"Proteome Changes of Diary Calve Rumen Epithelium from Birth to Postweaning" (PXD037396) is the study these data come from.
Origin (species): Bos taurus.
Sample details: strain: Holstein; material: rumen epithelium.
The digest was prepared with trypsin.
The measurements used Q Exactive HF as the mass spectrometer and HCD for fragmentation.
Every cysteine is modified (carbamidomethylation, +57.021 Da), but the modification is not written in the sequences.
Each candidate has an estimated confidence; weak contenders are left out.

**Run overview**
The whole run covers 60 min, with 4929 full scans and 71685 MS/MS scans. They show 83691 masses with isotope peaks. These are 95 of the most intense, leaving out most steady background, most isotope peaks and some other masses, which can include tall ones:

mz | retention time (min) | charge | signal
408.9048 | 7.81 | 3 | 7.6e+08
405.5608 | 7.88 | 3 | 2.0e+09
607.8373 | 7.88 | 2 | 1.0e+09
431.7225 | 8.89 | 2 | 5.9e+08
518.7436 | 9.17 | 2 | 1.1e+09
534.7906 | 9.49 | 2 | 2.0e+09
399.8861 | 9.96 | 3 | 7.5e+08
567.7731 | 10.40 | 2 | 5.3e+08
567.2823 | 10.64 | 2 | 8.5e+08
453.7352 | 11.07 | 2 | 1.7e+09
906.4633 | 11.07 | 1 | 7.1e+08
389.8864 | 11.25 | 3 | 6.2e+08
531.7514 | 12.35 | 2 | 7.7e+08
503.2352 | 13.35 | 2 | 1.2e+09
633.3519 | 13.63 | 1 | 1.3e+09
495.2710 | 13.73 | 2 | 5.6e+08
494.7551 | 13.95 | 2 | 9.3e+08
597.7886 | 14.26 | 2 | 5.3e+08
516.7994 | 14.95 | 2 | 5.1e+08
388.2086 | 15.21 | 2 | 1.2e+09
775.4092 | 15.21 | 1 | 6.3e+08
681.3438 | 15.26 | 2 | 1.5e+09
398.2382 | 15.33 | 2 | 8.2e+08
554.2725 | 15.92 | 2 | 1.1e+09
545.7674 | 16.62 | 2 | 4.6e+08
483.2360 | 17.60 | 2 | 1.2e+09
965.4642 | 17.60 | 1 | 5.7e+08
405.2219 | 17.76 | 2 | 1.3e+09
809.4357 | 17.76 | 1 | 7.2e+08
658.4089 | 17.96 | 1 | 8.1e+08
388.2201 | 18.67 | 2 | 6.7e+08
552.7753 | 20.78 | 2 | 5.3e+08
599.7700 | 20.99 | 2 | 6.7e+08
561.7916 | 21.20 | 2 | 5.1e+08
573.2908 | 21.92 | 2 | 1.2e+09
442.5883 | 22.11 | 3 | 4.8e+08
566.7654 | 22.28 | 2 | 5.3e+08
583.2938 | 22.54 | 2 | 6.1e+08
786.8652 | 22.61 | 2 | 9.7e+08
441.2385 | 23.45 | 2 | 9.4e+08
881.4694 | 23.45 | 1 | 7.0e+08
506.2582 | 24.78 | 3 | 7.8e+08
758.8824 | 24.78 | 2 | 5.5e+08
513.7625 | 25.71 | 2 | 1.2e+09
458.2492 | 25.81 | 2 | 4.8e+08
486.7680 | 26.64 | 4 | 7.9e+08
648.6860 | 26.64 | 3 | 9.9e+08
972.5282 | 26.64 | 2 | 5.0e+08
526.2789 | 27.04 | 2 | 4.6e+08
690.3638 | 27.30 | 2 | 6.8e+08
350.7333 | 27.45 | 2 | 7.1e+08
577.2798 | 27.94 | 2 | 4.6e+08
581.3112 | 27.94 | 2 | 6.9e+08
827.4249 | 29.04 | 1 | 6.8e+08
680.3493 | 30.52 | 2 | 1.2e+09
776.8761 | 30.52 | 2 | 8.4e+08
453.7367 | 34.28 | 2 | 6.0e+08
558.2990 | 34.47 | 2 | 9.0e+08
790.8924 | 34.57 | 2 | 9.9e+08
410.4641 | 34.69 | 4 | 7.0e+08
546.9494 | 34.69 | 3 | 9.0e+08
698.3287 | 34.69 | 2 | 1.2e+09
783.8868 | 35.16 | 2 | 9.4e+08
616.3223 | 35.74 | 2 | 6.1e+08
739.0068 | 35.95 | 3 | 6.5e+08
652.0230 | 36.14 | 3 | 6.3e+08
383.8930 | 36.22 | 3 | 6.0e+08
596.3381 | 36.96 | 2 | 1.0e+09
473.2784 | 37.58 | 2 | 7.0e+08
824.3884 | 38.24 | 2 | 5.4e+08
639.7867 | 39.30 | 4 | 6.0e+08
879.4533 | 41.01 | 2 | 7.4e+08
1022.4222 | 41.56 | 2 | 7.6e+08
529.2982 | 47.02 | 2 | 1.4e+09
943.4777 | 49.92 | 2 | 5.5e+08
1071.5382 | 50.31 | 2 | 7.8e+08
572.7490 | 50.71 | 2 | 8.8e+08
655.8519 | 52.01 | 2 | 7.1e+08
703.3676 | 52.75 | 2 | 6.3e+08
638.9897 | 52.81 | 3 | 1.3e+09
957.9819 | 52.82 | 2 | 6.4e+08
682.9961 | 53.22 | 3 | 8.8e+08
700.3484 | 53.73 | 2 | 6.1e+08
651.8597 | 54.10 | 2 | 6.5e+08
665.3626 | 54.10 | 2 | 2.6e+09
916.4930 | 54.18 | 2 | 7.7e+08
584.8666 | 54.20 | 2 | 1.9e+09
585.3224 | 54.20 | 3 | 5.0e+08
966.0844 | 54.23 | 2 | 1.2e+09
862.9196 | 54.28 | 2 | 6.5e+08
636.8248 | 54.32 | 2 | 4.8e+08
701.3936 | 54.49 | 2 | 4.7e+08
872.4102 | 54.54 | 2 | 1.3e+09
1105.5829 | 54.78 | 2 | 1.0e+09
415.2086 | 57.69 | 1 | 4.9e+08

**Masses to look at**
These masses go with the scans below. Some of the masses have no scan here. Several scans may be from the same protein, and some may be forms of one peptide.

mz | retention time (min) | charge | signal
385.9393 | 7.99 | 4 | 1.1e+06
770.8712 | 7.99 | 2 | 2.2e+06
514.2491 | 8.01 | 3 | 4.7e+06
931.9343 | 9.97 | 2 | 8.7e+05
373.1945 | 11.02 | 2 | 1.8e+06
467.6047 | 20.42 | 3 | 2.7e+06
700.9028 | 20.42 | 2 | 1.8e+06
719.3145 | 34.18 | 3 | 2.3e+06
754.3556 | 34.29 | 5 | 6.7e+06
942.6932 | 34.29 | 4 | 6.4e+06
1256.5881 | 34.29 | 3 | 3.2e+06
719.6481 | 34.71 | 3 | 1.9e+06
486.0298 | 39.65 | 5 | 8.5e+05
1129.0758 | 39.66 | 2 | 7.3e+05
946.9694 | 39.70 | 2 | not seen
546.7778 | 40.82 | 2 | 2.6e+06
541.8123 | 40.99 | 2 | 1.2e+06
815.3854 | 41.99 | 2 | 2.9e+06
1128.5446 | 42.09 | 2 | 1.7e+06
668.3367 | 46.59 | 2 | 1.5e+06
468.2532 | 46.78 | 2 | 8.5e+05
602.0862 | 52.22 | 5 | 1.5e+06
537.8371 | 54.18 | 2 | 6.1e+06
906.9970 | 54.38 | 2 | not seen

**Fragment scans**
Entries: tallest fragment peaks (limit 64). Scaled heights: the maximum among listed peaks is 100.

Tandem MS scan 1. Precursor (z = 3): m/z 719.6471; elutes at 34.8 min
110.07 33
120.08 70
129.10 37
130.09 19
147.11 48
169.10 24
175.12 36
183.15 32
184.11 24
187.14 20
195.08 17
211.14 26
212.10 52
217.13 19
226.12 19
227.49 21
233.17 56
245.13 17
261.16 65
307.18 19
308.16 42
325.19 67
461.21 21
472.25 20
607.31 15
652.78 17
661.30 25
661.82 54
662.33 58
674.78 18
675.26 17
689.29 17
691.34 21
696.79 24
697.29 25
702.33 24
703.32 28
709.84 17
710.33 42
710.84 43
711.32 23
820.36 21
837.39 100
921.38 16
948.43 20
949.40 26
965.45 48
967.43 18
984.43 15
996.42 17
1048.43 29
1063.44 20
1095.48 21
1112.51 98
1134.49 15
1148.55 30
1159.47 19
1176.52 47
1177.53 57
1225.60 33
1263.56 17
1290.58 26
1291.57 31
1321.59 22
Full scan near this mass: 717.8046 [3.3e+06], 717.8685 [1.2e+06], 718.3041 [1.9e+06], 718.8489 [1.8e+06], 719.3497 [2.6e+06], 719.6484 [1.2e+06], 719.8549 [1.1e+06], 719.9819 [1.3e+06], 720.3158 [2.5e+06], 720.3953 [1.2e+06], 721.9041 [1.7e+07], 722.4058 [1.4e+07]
Matched peaks: y1 at 147.11 | y9 at 996.42 | y12 at 1321.59 | y12++ at 661.30 | y16++ at 921.38 | b2 at 245.13 | b6 at 689.29 | b9 at 1048.43 | y1-H2O at 129.10 | y1-NH3 at 130.09 | y12-NH3++ at 652.78 | a2 at 217.13 | H immonium at 110.07 | F immonium at 120.08
Proposed sequence: FPAEDEFPDLSGHN(+0.98)NHMAK - 40%; FPAEDEFPDLSGHNN(+0.98)HMAK - 35%

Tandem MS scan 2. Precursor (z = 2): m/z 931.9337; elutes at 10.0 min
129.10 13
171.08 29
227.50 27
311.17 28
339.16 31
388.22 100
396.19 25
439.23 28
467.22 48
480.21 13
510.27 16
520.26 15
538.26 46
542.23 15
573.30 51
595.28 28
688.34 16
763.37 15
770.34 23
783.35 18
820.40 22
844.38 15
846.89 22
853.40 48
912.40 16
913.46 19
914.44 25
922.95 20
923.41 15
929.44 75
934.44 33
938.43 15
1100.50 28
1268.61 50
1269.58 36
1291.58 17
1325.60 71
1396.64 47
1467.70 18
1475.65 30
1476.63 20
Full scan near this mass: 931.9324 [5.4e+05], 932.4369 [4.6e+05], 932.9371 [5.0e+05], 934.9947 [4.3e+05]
Matched peaks: -
Proposed sequence: unidentified

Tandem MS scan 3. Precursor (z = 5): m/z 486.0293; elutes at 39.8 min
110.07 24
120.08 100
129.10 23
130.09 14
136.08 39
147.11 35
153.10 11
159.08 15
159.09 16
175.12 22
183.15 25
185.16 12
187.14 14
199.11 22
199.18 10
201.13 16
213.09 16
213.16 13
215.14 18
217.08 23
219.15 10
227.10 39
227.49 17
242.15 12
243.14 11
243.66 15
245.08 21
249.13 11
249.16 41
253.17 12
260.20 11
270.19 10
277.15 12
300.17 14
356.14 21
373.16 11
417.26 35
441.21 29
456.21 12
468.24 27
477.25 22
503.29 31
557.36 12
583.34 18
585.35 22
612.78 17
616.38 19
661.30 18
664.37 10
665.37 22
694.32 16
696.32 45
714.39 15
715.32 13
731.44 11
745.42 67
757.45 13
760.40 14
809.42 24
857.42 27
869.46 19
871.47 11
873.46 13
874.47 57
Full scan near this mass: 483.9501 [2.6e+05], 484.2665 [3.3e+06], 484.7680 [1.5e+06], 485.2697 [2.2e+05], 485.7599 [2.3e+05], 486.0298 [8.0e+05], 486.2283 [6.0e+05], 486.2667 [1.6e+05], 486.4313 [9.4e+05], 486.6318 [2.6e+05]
Matched peaks: y1 at 147.11 | y6 at 715.32 | y11++ at 612.78 | y12++ at 661.30 | y12+++ at 441.21 | b2 at 270.19 | b3 at 417.26 | b5 at 585.35 | b6 at 714.39 | y1-H2O at 129.10 | y1-NH3 at 130.09 | y2-NH3 at 201.13 | y4-H2O at 468.24 | b2-NH3 at 253.17 | H immonium at 110.07 | F immonium at 120.08
Proposed sequence: LRFPAEDEFPDLSGHNN(+0.98)HMAK - 45%; LRFPAEDEFPDLSGHN(+0.98)NHMAK - 40%

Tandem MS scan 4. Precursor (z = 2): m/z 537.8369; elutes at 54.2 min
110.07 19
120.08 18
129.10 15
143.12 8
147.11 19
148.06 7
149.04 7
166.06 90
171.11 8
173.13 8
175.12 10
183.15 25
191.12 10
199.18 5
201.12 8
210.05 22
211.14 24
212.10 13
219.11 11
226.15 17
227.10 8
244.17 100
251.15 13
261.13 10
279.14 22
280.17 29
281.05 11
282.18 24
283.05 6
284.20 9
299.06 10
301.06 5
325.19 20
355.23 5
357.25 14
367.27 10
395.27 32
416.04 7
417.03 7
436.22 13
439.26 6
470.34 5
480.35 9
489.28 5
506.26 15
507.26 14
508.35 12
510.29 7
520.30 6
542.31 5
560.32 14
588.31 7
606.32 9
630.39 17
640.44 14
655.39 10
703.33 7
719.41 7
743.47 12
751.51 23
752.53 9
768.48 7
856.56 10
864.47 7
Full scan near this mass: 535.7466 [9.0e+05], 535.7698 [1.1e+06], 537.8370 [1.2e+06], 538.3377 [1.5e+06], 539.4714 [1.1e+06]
Matched peaks: y1 at 175.12 | y6 at 630.39 | y7 at 743.47 | y8 at 856.56 | b2 at 219.11 | a2 at 191.12 | F immonium at 120.08
Proposed sequence: AFLLSLAALR - 90%

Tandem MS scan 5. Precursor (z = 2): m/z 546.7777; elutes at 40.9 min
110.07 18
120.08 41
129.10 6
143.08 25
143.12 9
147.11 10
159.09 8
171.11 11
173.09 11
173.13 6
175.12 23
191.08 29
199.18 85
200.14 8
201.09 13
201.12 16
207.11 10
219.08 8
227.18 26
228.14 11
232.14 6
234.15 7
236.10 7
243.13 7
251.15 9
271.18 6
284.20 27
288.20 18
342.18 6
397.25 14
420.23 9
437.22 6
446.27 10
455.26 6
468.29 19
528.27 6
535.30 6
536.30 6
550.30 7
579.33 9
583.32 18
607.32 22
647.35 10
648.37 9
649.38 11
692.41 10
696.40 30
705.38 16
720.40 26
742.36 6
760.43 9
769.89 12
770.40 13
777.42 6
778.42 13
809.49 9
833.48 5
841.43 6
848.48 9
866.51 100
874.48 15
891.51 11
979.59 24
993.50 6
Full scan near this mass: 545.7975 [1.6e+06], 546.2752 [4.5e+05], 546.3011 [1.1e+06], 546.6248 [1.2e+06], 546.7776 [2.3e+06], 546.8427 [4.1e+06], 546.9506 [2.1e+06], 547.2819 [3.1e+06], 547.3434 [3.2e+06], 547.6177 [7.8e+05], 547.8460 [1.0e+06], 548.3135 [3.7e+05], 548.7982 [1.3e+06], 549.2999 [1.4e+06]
Matched peaks: y1 at 147.11 | y2 at 234.15 | y3 at 420.23 | y5 at 647.35 | y6 at 760.43 | y7 at 874.48 | b2 at 219.08 | y1-H2O at 129.10 | a2 at 191.08 | W immonium at 159.09
Proposed sequence: SMNINLWSK - 90%
Another precursor seems to contribute: ILGLLDAHLK [z=2] - b2 at 227.18 | b3 at 284.20 | y3 at 397.25 | y4 at 468.29 | y5 at 583.32 | y6 at 696.40 | y7 at 809.49 | b8 at 833.48 | y8 at 866.51 | y9 at 979.59

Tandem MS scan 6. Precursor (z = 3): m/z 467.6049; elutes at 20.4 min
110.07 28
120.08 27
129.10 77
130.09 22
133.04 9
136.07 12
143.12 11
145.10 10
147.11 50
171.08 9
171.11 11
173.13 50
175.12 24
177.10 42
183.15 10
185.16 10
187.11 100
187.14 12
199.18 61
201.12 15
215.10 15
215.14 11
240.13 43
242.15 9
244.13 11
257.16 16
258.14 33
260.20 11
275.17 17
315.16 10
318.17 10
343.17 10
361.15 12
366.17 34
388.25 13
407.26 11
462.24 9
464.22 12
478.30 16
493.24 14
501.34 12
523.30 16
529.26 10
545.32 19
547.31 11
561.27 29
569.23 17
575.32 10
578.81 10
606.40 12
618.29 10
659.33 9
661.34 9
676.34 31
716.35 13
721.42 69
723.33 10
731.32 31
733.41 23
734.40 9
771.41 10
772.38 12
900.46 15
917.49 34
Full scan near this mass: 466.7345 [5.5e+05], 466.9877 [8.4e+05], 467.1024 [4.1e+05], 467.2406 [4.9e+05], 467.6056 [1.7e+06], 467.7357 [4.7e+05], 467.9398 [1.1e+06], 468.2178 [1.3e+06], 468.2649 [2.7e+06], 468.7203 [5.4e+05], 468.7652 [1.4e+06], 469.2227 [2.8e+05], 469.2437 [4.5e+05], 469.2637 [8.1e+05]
Matched peaks: y1 at 147.11 | y2 at 275.17 | y3 at 388.25 | y4 at 501.34 | y8 at 917.49 | y9++ at 523.30 | b8 at 900.46 | y1-H2O at 129.10 | y1-NH3 at 130.09 | y2-H2O at 257.16 | y2-NH3 at 258.14 | y10-H2O++ at 578.81 | a2 at 199.18 | EKG internal at 315.16
Proposed sequence: LIEKGETELIQK - 99%

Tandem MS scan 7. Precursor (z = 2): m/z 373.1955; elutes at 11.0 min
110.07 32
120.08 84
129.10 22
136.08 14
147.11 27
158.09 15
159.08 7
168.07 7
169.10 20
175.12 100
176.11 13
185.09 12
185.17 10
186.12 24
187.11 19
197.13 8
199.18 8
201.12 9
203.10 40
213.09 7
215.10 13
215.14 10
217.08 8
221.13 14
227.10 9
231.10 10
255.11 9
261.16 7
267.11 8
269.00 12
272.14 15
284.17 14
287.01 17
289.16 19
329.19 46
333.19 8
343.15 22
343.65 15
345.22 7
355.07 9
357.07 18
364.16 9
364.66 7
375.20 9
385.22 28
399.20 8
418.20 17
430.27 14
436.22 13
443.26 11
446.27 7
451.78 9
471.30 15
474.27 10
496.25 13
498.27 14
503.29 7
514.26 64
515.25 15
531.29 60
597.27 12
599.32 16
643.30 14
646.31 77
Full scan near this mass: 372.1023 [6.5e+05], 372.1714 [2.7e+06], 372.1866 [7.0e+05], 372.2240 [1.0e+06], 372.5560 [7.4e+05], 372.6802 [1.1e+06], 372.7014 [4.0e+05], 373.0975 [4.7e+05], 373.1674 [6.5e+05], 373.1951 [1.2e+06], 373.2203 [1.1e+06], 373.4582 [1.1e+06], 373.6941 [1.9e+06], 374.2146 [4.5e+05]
Matched peaks: y1 at 147.11 | y2 at 261.16 | y4 at 474.27 | y5 at 531.29 | y6 at 646.31 | b2 at 215.10 | y1-H2O at 129.10 | y5-NH3 at 514.26 | a2 at 187.11
Proposed sequence: VDGNVNK - 55%; VDGELGR - 10%

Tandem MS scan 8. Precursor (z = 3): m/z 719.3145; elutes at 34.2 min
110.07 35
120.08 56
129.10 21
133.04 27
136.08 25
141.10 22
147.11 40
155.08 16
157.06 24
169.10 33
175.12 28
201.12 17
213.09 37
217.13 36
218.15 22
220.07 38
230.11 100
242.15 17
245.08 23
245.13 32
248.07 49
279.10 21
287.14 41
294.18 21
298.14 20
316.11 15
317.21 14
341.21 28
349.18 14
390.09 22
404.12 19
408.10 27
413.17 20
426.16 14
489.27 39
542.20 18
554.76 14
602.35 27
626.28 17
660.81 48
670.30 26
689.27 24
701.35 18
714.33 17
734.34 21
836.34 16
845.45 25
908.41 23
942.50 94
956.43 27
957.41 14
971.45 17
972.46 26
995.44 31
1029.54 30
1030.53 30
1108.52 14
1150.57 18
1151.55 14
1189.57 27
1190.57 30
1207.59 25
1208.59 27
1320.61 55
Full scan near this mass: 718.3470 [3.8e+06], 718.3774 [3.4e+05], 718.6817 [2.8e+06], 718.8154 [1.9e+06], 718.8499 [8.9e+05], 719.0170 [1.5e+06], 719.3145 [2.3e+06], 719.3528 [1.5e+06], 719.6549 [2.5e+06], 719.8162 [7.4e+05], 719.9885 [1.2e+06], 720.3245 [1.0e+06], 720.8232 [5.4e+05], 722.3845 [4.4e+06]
Matched peaks: y1 at 147.11 | y2 at 218.15 | y6 at 714.33 | y8 at 908.41 | y9 at 995.44 | y10 at 1108.52 | y10++ at 554.76 | y12 at 1320.61 | y12++ at 660.81 | y13++ at 734.34 | y17++ at 956.43 | y18+++ at 670.30 | b2 at 245.13 | b6 at 689.27 | b7 at 836.34 | y1-H2O at 129.10 | y2-NH3 at 201.12 | a2 at 217.13 | PAE internal at 298.14 | PAED internal at 413.17 | PAEDE internal at 542.20 | H immonium at 110.07 | F immonium at 120.08
Proposed sequence: FPAEDEFPDLSGHNNHMAK - 90%
Another precursor seems to contribute: CSCSPGWIGDGIK [z=2] - b2 at 248.07 | b3 at 408.10 | y5 at 489.27 | y6 at 602.35 | y8 at 845.45 | y9 at 942.50 | y10 at 1029.54 | y11 at 1189.57

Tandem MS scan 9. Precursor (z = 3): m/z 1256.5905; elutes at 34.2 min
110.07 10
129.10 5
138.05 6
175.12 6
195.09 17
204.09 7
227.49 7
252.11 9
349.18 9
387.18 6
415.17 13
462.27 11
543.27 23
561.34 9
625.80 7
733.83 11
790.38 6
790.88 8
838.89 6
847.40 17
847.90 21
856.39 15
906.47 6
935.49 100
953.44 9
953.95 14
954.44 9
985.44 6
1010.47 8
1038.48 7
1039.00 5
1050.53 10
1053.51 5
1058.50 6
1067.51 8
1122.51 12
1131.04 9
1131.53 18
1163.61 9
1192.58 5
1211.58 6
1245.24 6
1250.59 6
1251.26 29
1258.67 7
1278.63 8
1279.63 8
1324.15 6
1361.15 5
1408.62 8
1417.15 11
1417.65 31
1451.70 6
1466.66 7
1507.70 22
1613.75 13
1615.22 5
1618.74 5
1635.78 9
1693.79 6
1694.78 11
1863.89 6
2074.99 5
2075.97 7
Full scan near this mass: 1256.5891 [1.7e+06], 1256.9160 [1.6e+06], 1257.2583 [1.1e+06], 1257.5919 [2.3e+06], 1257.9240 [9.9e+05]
Matched peaks: y1 at 175.12 | y3 at 349.18 | y4 at 462.27 | y5 at 561.34 | y8 at 935.49 | y9 at 1050.53 | y10 at 1163.61 | y11 at 1278.63 | y14 at 1507.70 | y15 at 1635.78 | y19 at 2074.99 | b2 at 195.09 | b3 at 252.11 | b4 at 415.17 | b5 at 543.27 | b8 at 856.39 | b9 at 985.44 | b10 at 1122.51 | b11 at 1250.59 | b11++ at 625.80 | b13 at 1466.66 | b13++ at 733.83 | b14++ at 790.38 | b15 at 1693.79 | b15++ at 847.40 | b17++ at 953.44 | b18++ at 1010.47 | b20++ at 1131.04 | b26++ at 1417.15 | y15-NH3 at 1618.74 | b15-NH3++ at 838.89 | b19-NH3++ at 1058.50 | b26-NH3++ at 1408.62 | a4 at 387.18 | H immonium at 110.07 | b14++ M+1 at 790.88 | b15++ M+1 at 847.90 | b17++ M+1 at 953.95 | y11 M+1 at 1279.63 | b26++ M+1 at 1417.65 | b15 M+1 at 1694.78
Proposed sequence: HGGYKPTDEHKTDLNPDNLQGGDDLDPNYVLSSR - 99%

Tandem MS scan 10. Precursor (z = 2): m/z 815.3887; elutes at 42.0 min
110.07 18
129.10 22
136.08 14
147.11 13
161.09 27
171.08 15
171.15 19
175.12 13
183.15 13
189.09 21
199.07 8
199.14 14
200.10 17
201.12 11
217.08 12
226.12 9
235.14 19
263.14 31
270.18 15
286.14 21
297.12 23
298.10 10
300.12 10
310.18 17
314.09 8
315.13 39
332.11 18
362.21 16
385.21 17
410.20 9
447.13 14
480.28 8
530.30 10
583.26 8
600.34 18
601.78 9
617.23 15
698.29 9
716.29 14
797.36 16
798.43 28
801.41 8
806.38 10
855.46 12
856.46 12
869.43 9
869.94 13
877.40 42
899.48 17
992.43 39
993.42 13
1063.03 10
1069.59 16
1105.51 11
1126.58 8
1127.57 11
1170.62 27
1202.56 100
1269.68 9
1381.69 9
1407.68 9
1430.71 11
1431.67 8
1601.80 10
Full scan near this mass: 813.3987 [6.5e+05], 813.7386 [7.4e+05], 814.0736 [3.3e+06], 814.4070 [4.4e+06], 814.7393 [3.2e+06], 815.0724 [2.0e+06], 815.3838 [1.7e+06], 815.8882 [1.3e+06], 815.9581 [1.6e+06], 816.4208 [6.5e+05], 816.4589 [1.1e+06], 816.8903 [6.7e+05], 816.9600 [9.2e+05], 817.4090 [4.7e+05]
Matched peaks: y1 at 175.12 | y7 at 877.40 | y8 at 992.43 | y9 at 1105.51 | y10 at 1202.56 | y10++ at 601.78 | b2 at 200.10 | b3 at 315.13 | b3-H2O at 297.12 | b3-NH3 at 298.10 | b4-H2O at 410.20 | precursor-H2O++ at 806.38 | IN(+0.98)G internal at 286.14
Proposed sequence: QADIPIN(+0.98)GWAVECR - 99%

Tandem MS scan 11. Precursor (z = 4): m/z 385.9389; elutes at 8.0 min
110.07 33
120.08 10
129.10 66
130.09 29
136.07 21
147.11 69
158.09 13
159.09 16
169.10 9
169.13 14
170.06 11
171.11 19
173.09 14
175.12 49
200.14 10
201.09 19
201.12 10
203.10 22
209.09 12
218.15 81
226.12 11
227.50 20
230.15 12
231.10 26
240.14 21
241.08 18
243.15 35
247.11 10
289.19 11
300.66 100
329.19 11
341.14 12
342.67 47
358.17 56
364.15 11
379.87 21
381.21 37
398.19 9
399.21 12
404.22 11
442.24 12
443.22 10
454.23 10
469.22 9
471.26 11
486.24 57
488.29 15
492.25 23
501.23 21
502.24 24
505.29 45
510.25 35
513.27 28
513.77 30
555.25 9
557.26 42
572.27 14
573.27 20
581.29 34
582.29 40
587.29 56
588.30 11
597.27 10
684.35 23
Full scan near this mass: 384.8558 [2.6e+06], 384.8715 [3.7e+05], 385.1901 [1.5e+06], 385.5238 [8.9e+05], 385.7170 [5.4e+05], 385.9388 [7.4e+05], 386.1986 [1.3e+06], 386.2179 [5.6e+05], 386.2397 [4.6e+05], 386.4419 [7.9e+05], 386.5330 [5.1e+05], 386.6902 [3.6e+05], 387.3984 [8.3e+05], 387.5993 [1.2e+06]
Matched peaks: y1 at 175.12 | y3 at 399.21 | y4 at 486.24 | y5 at 587.29 | y6 at 684.35 | y6++ at 342.67 | b2 at 243.15 | b3 at 358.17 | b4 at 471.26 | y1-NH3 at 158.09 | y4-NH3 at 469.22 | y7-H2O++ at 398.19 | b2-NH3 at 226.12 | b3-NH3 at 341.14 | b4-NH3 at 454.23 | b5-NH3 at 582.29 | H immonium at 110.07
Proposed sequence: KNDLQEEPTSSHR - 99%

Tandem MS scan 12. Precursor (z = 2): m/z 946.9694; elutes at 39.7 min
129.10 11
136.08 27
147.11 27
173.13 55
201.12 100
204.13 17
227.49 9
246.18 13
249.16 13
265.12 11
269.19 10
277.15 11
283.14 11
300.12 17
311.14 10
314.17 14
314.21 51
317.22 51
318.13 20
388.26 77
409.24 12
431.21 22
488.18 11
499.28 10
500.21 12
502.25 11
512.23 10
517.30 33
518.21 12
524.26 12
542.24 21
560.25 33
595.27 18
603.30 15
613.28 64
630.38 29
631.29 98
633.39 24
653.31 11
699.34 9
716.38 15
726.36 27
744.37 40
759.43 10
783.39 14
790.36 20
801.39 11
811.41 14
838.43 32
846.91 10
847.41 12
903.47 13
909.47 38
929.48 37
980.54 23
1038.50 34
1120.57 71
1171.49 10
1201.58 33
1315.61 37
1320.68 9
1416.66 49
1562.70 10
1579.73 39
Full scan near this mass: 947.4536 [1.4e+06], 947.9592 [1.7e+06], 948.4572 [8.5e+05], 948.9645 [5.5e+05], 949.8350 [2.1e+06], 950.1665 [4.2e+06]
Matched peaks: -
Proposed sequence: no confident match

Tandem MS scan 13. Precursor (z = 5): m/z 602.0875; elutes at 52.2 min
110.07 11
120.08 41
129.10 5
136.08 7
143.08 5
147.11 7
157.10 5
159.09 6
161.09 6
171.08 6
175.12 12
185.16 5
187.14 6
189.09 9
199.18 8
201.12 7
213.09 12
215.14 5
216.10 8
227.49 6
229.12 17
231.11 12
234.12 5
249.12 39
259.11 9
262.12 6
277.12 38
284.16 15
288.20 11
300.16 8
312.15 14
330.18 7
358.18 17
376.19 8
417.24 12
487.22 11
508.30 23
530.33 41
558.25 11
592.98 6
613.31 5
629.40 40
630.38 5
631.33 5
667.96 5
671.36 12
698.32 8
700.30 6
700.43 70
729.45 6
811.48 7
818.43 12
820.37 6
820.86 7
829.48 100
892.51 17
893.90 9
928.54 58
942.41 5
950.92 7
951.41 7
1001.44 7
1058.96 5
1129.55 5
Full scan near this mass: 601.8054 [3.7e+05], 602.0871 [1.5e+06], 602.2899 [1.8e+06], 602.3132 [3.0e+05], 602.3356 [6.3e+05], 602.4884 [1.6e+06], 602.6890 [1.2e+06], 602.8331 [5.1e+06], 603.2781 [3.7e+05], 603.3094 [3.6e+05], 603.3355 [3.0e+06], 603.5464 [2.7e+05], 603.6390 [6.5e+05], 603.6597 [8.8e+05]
Matched peaks: y1 at 175.12 | y4 at 508.30 | y5 at 671.36 | y6 at 818.43 | y9 at 1129.55 | y11++ at 698.32 | y13++ at 820.37 | y14++ at 893.90 | y15++ at 950.92 | y16++ at 1001.44 | y16+++ at 667.96 | b2 at 189.09 | b6 at 631.33 | y15-NH3++ at 942.41 | b2-H2O at 171.08 | b3-H2O at 284.16 | b6-H2O at 613.31 | a2 at 161.09 | H immonium at 110.07 | F immonium at 120.08 | Y immonium at 136.08
Proposed sequence: STLIDTLFNTNFEDHESSHFYPHVR - 99%
Another precursor seems to contribute: EFVEAVLELR [z=2] - b2 at 277.12 | y2 at 288.20 | b3 at 376.19 | y3 at 417.24 | y4 at 530.33 | y5 at 629.40 | y6 at 700.43 | y7 at 829.48 | y8 at 928.54

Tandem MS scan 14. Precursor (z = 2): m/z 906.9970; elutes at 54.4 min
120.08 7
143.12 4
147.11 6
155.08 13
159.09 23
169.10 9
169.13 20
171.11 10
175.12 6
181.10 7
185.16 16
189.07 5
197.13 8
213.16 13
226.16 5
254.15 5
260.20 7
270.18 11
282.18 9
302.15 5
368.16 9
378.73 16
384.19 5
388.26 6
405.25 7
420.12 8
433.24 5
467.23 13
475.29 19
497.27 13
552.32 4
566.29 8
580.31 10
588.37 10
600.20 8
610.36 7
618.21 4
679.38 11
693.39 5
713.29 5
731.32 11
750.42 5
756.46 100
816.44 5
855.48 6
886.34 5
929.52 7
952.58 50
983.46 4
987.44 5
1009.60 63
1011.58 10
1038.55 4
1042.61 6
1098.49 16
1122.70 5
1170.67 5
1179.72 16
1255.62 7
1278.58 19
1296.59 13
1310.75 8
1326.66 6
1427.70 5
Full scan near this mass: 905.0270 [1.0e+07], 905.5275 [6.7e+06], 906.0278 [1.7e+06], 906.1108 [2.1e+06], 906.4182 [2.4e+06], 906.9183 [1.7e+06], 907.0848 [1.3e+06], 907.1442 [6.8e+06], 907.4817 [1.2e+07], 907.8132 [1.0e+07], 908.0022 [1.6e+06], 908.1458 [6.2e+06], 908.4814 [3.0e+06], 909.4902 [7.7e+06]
Matched peaks: y1 at 175.12 | y7 at 816.44 | y8 at 929.52 | y9 at 1042.61 | y10 at 1170.67
Proposed sequence: LEDTALQILLACPISR - 90%
Another precursor seems to contribute: IVGYFVSGCDPTIMGIGPVPAISGALK [z=3] - y1 at 147.11 | b2 at 213.16 | y2 at 260.20 | b3 at 270.18 | y4 at 388.26 | b4 at 433.24 | y5 at 475.29 | b5 at 580.31 | y6 at 588.37 | b6 at 679.38 | y8 at 756.46 | y10 at 952.58 | b9 at 983.46 | y11 at 1009.60 | y12 at 1122.70 | y13 at 1179.72 | b12 at 1296.59 | y14 at 1310.75

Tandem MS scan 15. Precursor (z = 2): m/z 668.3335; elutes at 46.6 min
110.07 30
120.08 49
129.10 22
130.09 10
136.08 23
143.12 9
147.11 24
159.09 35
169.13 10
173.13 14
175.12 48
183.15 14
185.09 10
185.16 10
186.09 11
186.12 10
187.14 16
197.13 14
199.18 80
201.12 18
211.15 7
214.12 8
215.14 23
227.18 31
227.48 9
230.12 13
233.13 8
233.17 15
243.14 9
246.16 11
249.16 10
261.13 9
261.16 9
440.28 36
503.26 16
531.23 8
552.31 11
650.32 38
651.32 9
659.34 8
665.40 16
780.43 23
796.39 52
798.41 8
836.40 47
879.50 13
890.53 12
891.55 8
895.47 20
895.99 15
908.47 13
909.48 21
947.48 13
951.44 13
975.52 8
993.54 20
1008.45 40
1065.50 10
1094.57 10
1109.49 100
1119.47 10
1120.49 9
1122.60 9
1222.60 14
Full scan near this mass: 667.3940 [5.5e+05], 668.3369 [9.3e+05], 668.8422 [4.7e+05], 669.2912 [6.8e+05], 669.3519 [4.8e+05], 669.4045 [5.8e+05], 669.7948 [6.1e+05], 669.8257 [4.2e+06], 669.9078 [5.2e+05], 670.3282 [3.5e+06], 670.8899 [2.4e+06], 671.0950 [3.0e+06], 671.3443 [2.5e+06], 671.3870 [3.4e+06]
Matched peaks: y1 at 175.12 | y2 at 246.16 | y4 at 503.26 | y5 at 650.32 | y6 at 836.40 | y7 at 951.44 | y8 at 1008.45 | y9 at 1109.49 | y10 at 1222.60 | b2 at 227.18 | a2 at 199.18 | precursor-H2O++ at 659.34 | LT-CO internal at 187.14 | LT-H2O internal at 197.13 | LT internal at 215.14 | F immonium at 120.08 | W immonium at 159.09
Proposed sequence: ILTGDWFQEAR - 99%

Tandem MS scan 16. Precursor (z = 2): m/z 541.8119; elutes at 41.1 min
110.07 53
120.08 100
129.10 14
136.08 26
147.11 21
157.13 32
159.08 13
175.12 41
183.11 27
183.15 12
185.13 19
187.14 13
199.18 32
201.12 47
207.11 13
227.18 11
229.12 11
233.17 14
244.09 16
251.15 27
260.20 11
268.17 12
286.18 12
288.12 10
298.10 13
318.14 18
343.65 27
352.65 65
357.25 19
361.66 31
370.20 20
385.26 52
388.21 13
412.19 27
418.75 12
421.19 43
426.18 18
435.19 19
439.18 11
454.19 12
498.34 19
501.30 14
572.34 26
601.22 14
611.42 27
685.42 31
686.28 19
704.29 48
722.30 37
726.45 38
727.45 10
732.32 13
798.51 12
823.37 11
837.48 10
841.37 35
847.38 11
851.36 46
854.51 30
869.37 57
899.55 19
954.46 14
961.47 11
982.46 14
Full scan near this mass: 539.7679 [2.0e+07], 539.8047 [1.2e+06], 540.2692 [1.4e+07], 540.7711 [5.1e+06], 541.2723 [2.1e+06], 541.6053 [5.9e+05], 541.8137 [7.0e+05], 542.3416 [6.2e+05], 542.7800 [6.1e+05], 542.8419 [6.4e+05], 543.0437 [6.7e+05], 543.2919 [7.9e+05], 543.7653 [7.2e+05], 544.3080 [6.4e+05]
Matched peaks: y1 at 175.12 | y3 at 385.26 | y4 at 498.34 | y5 at 611.42 | y6 at 726.45 | y7 at 854.51 | b2 at 229.12 | y7-NH3 at 837.48 | y7-H2O++ at 418.75 | b4-H2O at 454.19 | a2 at 201.12
Proposed sequence: EVQDLIPLR - 99%
Another precursor seems to contribute: ALTLIAGSPLK [z=2] - y1 at 147.11 | b2 at 185.13 | y2 at 260.20 | b3 at 286.18 | y3 at 357.25 | y5 at 501.30 | y6 at 572.34 | y7 at 685.42 | y8 at 798.51

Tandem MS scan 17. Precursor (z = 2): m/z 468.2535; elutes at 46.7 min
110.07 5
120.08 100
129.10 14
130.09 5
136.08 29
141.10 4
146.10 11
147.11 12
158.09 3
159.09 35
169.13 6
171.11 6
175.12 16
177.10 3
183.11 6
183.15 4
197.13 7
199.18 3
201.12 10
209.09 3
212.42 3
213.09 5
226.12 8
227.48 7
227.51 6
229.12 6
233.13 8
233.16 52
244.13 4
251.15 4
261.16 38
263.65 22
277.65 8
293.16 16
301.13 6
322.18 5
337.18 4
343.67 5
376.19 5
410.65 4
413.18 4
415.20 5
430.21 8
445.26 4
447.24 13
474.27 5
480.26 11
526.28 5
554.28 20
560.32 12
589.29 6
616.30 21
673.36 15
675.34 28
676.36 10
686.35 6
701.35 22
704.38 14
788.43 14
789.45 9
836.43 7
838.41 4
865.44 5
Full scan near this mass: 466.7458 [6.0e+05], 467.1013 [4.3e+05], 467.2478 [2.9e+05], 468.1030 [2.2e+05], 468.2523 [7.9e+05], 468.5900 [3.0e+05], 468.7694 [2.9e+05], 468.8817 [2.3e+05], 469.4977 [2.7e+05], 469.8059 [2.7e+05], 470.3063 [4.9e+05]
Matched peaks: y1 at 147.11 | y3 at 447.24 | y4 at 560.32 | y6 at 788.43 | b2 at 261.16 | b3 at 376.19 | b5 at 675.34 | y1-H2O at 129.10 | y1-NH3 at 130.09 | y2-NH3 at 244.13 | y3-NH3 at 430.21 | a2 at 233.16 | LD-CO internal at 201.12 | LD internal at 229.12 | WN internal at 301.13 | DLW internal at 415.20 | F immonium at 120.08 | W immonium at 159.09
Proposed sequence: FLDLWNK - 99%

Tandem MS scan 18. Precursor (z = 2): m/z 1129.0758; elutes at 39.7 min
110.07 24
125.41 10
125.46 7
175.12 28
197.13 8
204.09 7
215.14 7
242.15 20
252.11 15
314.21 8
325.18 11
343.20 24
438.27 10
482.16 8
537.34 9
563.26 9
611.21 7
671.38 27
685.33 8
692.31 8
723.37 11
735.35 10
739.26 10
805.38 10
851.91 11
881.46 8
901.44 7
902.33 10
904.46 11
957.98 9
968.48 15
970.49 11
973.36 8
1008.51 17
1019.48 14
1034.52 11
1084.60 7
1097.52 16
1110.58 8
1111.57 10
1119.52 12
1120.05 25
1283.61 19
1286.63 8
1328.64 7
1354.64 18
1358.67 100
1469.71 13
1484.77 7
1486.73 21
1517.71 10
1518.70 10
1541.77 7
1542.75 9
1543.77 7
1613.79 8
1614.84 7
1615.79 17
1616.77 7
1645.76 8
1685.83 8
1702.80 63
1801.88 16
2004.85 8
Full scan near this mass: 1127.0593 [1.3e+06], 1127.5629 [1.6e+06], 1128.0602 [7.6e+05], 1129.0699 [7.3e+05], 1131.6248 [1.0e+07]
Matched peaks: y1 at 175.12 | y4 at 563.26 | y5 at 692.31 | y6 at 805.38 | y7 at 904.46 | y8 at 1019.48 | y11 at 1358.67 | y12 at 1486.73 | y13 at 1615.79 | y14 at 1702.80 | y14++ at 851.91 | y15 at 1801.88 | y15++ at 901.44 | y16++ at 957.98 | y17++ at 1008.51 | b2 at 242.15 | b3 at 343.20 | b10 at 1110.58 | y12-NH3 at 1469.71 | y12-NH3++ at 735.35 | b3-H2O at 325.18 | b4-H2O at 438.27 | b5-H2O at 537.34 | b8-H2O at 881.46 | b17-H2O++ at 968.48 | TL-H2O internal at 197.13 | TL internal at 215.14 | TLV internal at 314.21
Proposed sequence: LQTLVSEQPNKDVLEQMER - 99%

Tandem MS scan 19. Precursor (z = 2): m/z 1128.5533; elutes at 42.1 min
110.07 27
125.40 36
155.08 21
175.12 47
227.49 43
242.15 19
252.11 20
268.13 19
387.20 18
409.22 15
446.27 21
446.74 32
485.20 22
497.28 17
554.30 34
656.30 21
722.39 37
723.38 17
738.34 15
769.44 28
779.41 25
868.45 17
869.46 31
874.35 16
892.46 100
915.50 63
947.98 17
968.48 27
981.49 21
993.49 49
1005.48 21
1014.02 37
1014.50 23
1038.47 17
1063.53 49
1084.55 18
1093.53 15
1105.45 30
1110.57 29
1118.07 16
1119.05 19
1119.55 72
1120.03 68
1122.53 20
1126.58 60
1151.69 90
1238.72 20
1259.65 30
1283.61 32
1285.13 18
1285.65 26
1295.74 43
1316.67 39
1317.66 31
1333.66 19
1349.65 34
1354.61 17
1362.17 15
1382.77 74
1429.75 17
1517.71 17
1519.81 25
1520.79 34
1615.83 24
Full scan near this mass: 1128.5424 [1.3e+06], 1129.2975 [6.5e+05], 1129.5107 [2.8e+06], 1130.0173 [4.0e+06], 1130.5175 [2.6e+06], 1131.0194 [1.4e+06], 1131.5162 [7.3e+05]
Matched peaks: y1 at 175.12 | y11 at 1151.69 | y12 at 1238.72 | y13 at 1295.74 | y14 at 1382.77 | y15 at 1519.81 | y18++ at 947.98 | y19++ at 1005.48 | b7 at 874.35 | b10 at 1105.45 | precursor-H2O++ at 1119.55 | precursor-NH3++ at 1120.03 | H immonium at 110.07
Proposed sequence: VFDNTCHSGSPGGNQALLLLR - 90%

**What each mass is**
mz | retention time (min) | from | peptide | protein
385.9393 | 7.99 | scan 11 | KNDLQEEPTSSHR | LRPPRC
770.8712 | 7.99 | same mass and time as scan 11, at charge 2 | KNDLQEEPTSSHR | LRPPRC
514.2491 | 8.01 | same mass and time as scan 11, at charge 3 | KNDLQEEPTSSHR | LRPPRC
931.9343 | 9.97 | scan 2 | unassigned | -
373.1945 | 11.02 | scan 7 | VDGNVNK (uncertain) | -
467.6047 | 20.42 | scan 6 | LIEKGETELIQK | LRPPRC
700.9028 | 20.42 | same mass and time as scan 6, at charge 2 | LIEKGETELIQK | LRPPRC
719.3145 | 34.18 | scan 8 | FPAEDEFPDLSGHNNHMAK | CKB
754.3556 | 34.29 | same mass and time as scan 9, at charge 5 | HGGYKPTDEHKTDLNPDNLQGGDDLDPNYVLSSR | CKB
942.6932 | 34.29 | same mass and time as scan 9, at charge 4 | HGGYKPTDEHKTDLNPDNLQGGDDLDPNYVLSSR | CKB
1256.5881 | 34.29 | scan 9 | HGGYKPTDEHKTDLNPDNLQGGDDLDPNYVLSSR | CKB
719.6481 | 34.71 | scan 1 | FPAEDEFPDLSGHN(+0.98)NHMAK (only a guess) | CKB, if the peptide is right
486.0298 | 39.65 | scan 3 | LRFPAEDEFPDLSGHNN(+0.98)HMAK (site uncertain) | CKB
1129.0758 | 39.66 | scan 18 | LQTLVSEQPNKDVLEQMER | KTN1
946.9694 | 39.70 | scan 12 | unassigned | -
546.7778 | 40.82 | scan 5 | SMNINLWSK | LRPPRC
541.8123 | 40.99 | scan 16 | EVQDLIPLR | SYTL1
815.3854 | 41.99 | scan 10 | QADIPIN(+0.98)GWAVECR | PCCA
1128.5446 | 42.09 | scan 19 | VFDNTCHSGSPGGNQALLLLR | LRPPRC
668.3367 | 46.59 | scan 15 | ILTGDWFQEAR | SYTL1
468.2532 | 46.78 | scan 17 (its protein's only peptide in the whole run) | FLDLWNK | DCUN1D1 (rests on one peptide)
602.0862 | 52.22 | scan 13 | STLIDTLFNTNFEDHESSHFYPHVR | SEPTIN10
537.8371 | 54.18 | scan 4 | AFLLSLAALR | PLD3
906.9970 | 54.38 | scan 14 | LEDTALQILLACPISR | LRPPRC

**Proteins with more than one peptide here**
- Scans 3, 8 and 9: 3 peptides of Creatine kinase B-type (CKB, Q5EA61). These scans cover residues 12-32 and 97-130 of its 381 residues. Scan 1 may belong here too.
- Scans 5, 6, 11, 14 and 19: 5 peptides of Leucine-rich PPR motif-containing protein, mitochondrial (LRPPRC, A0AAA9SR44). These scans cover residues 66-78, 109-129, 351-366, 552-560 and 876-887 of its 1404 residues.
- Scans 15 and 16: 2 peptides of Synaptotagmin-like protein 1 (SYTL1, E1BBK9). These scans cover residues 78-88 and 452-460 of its 598 residues.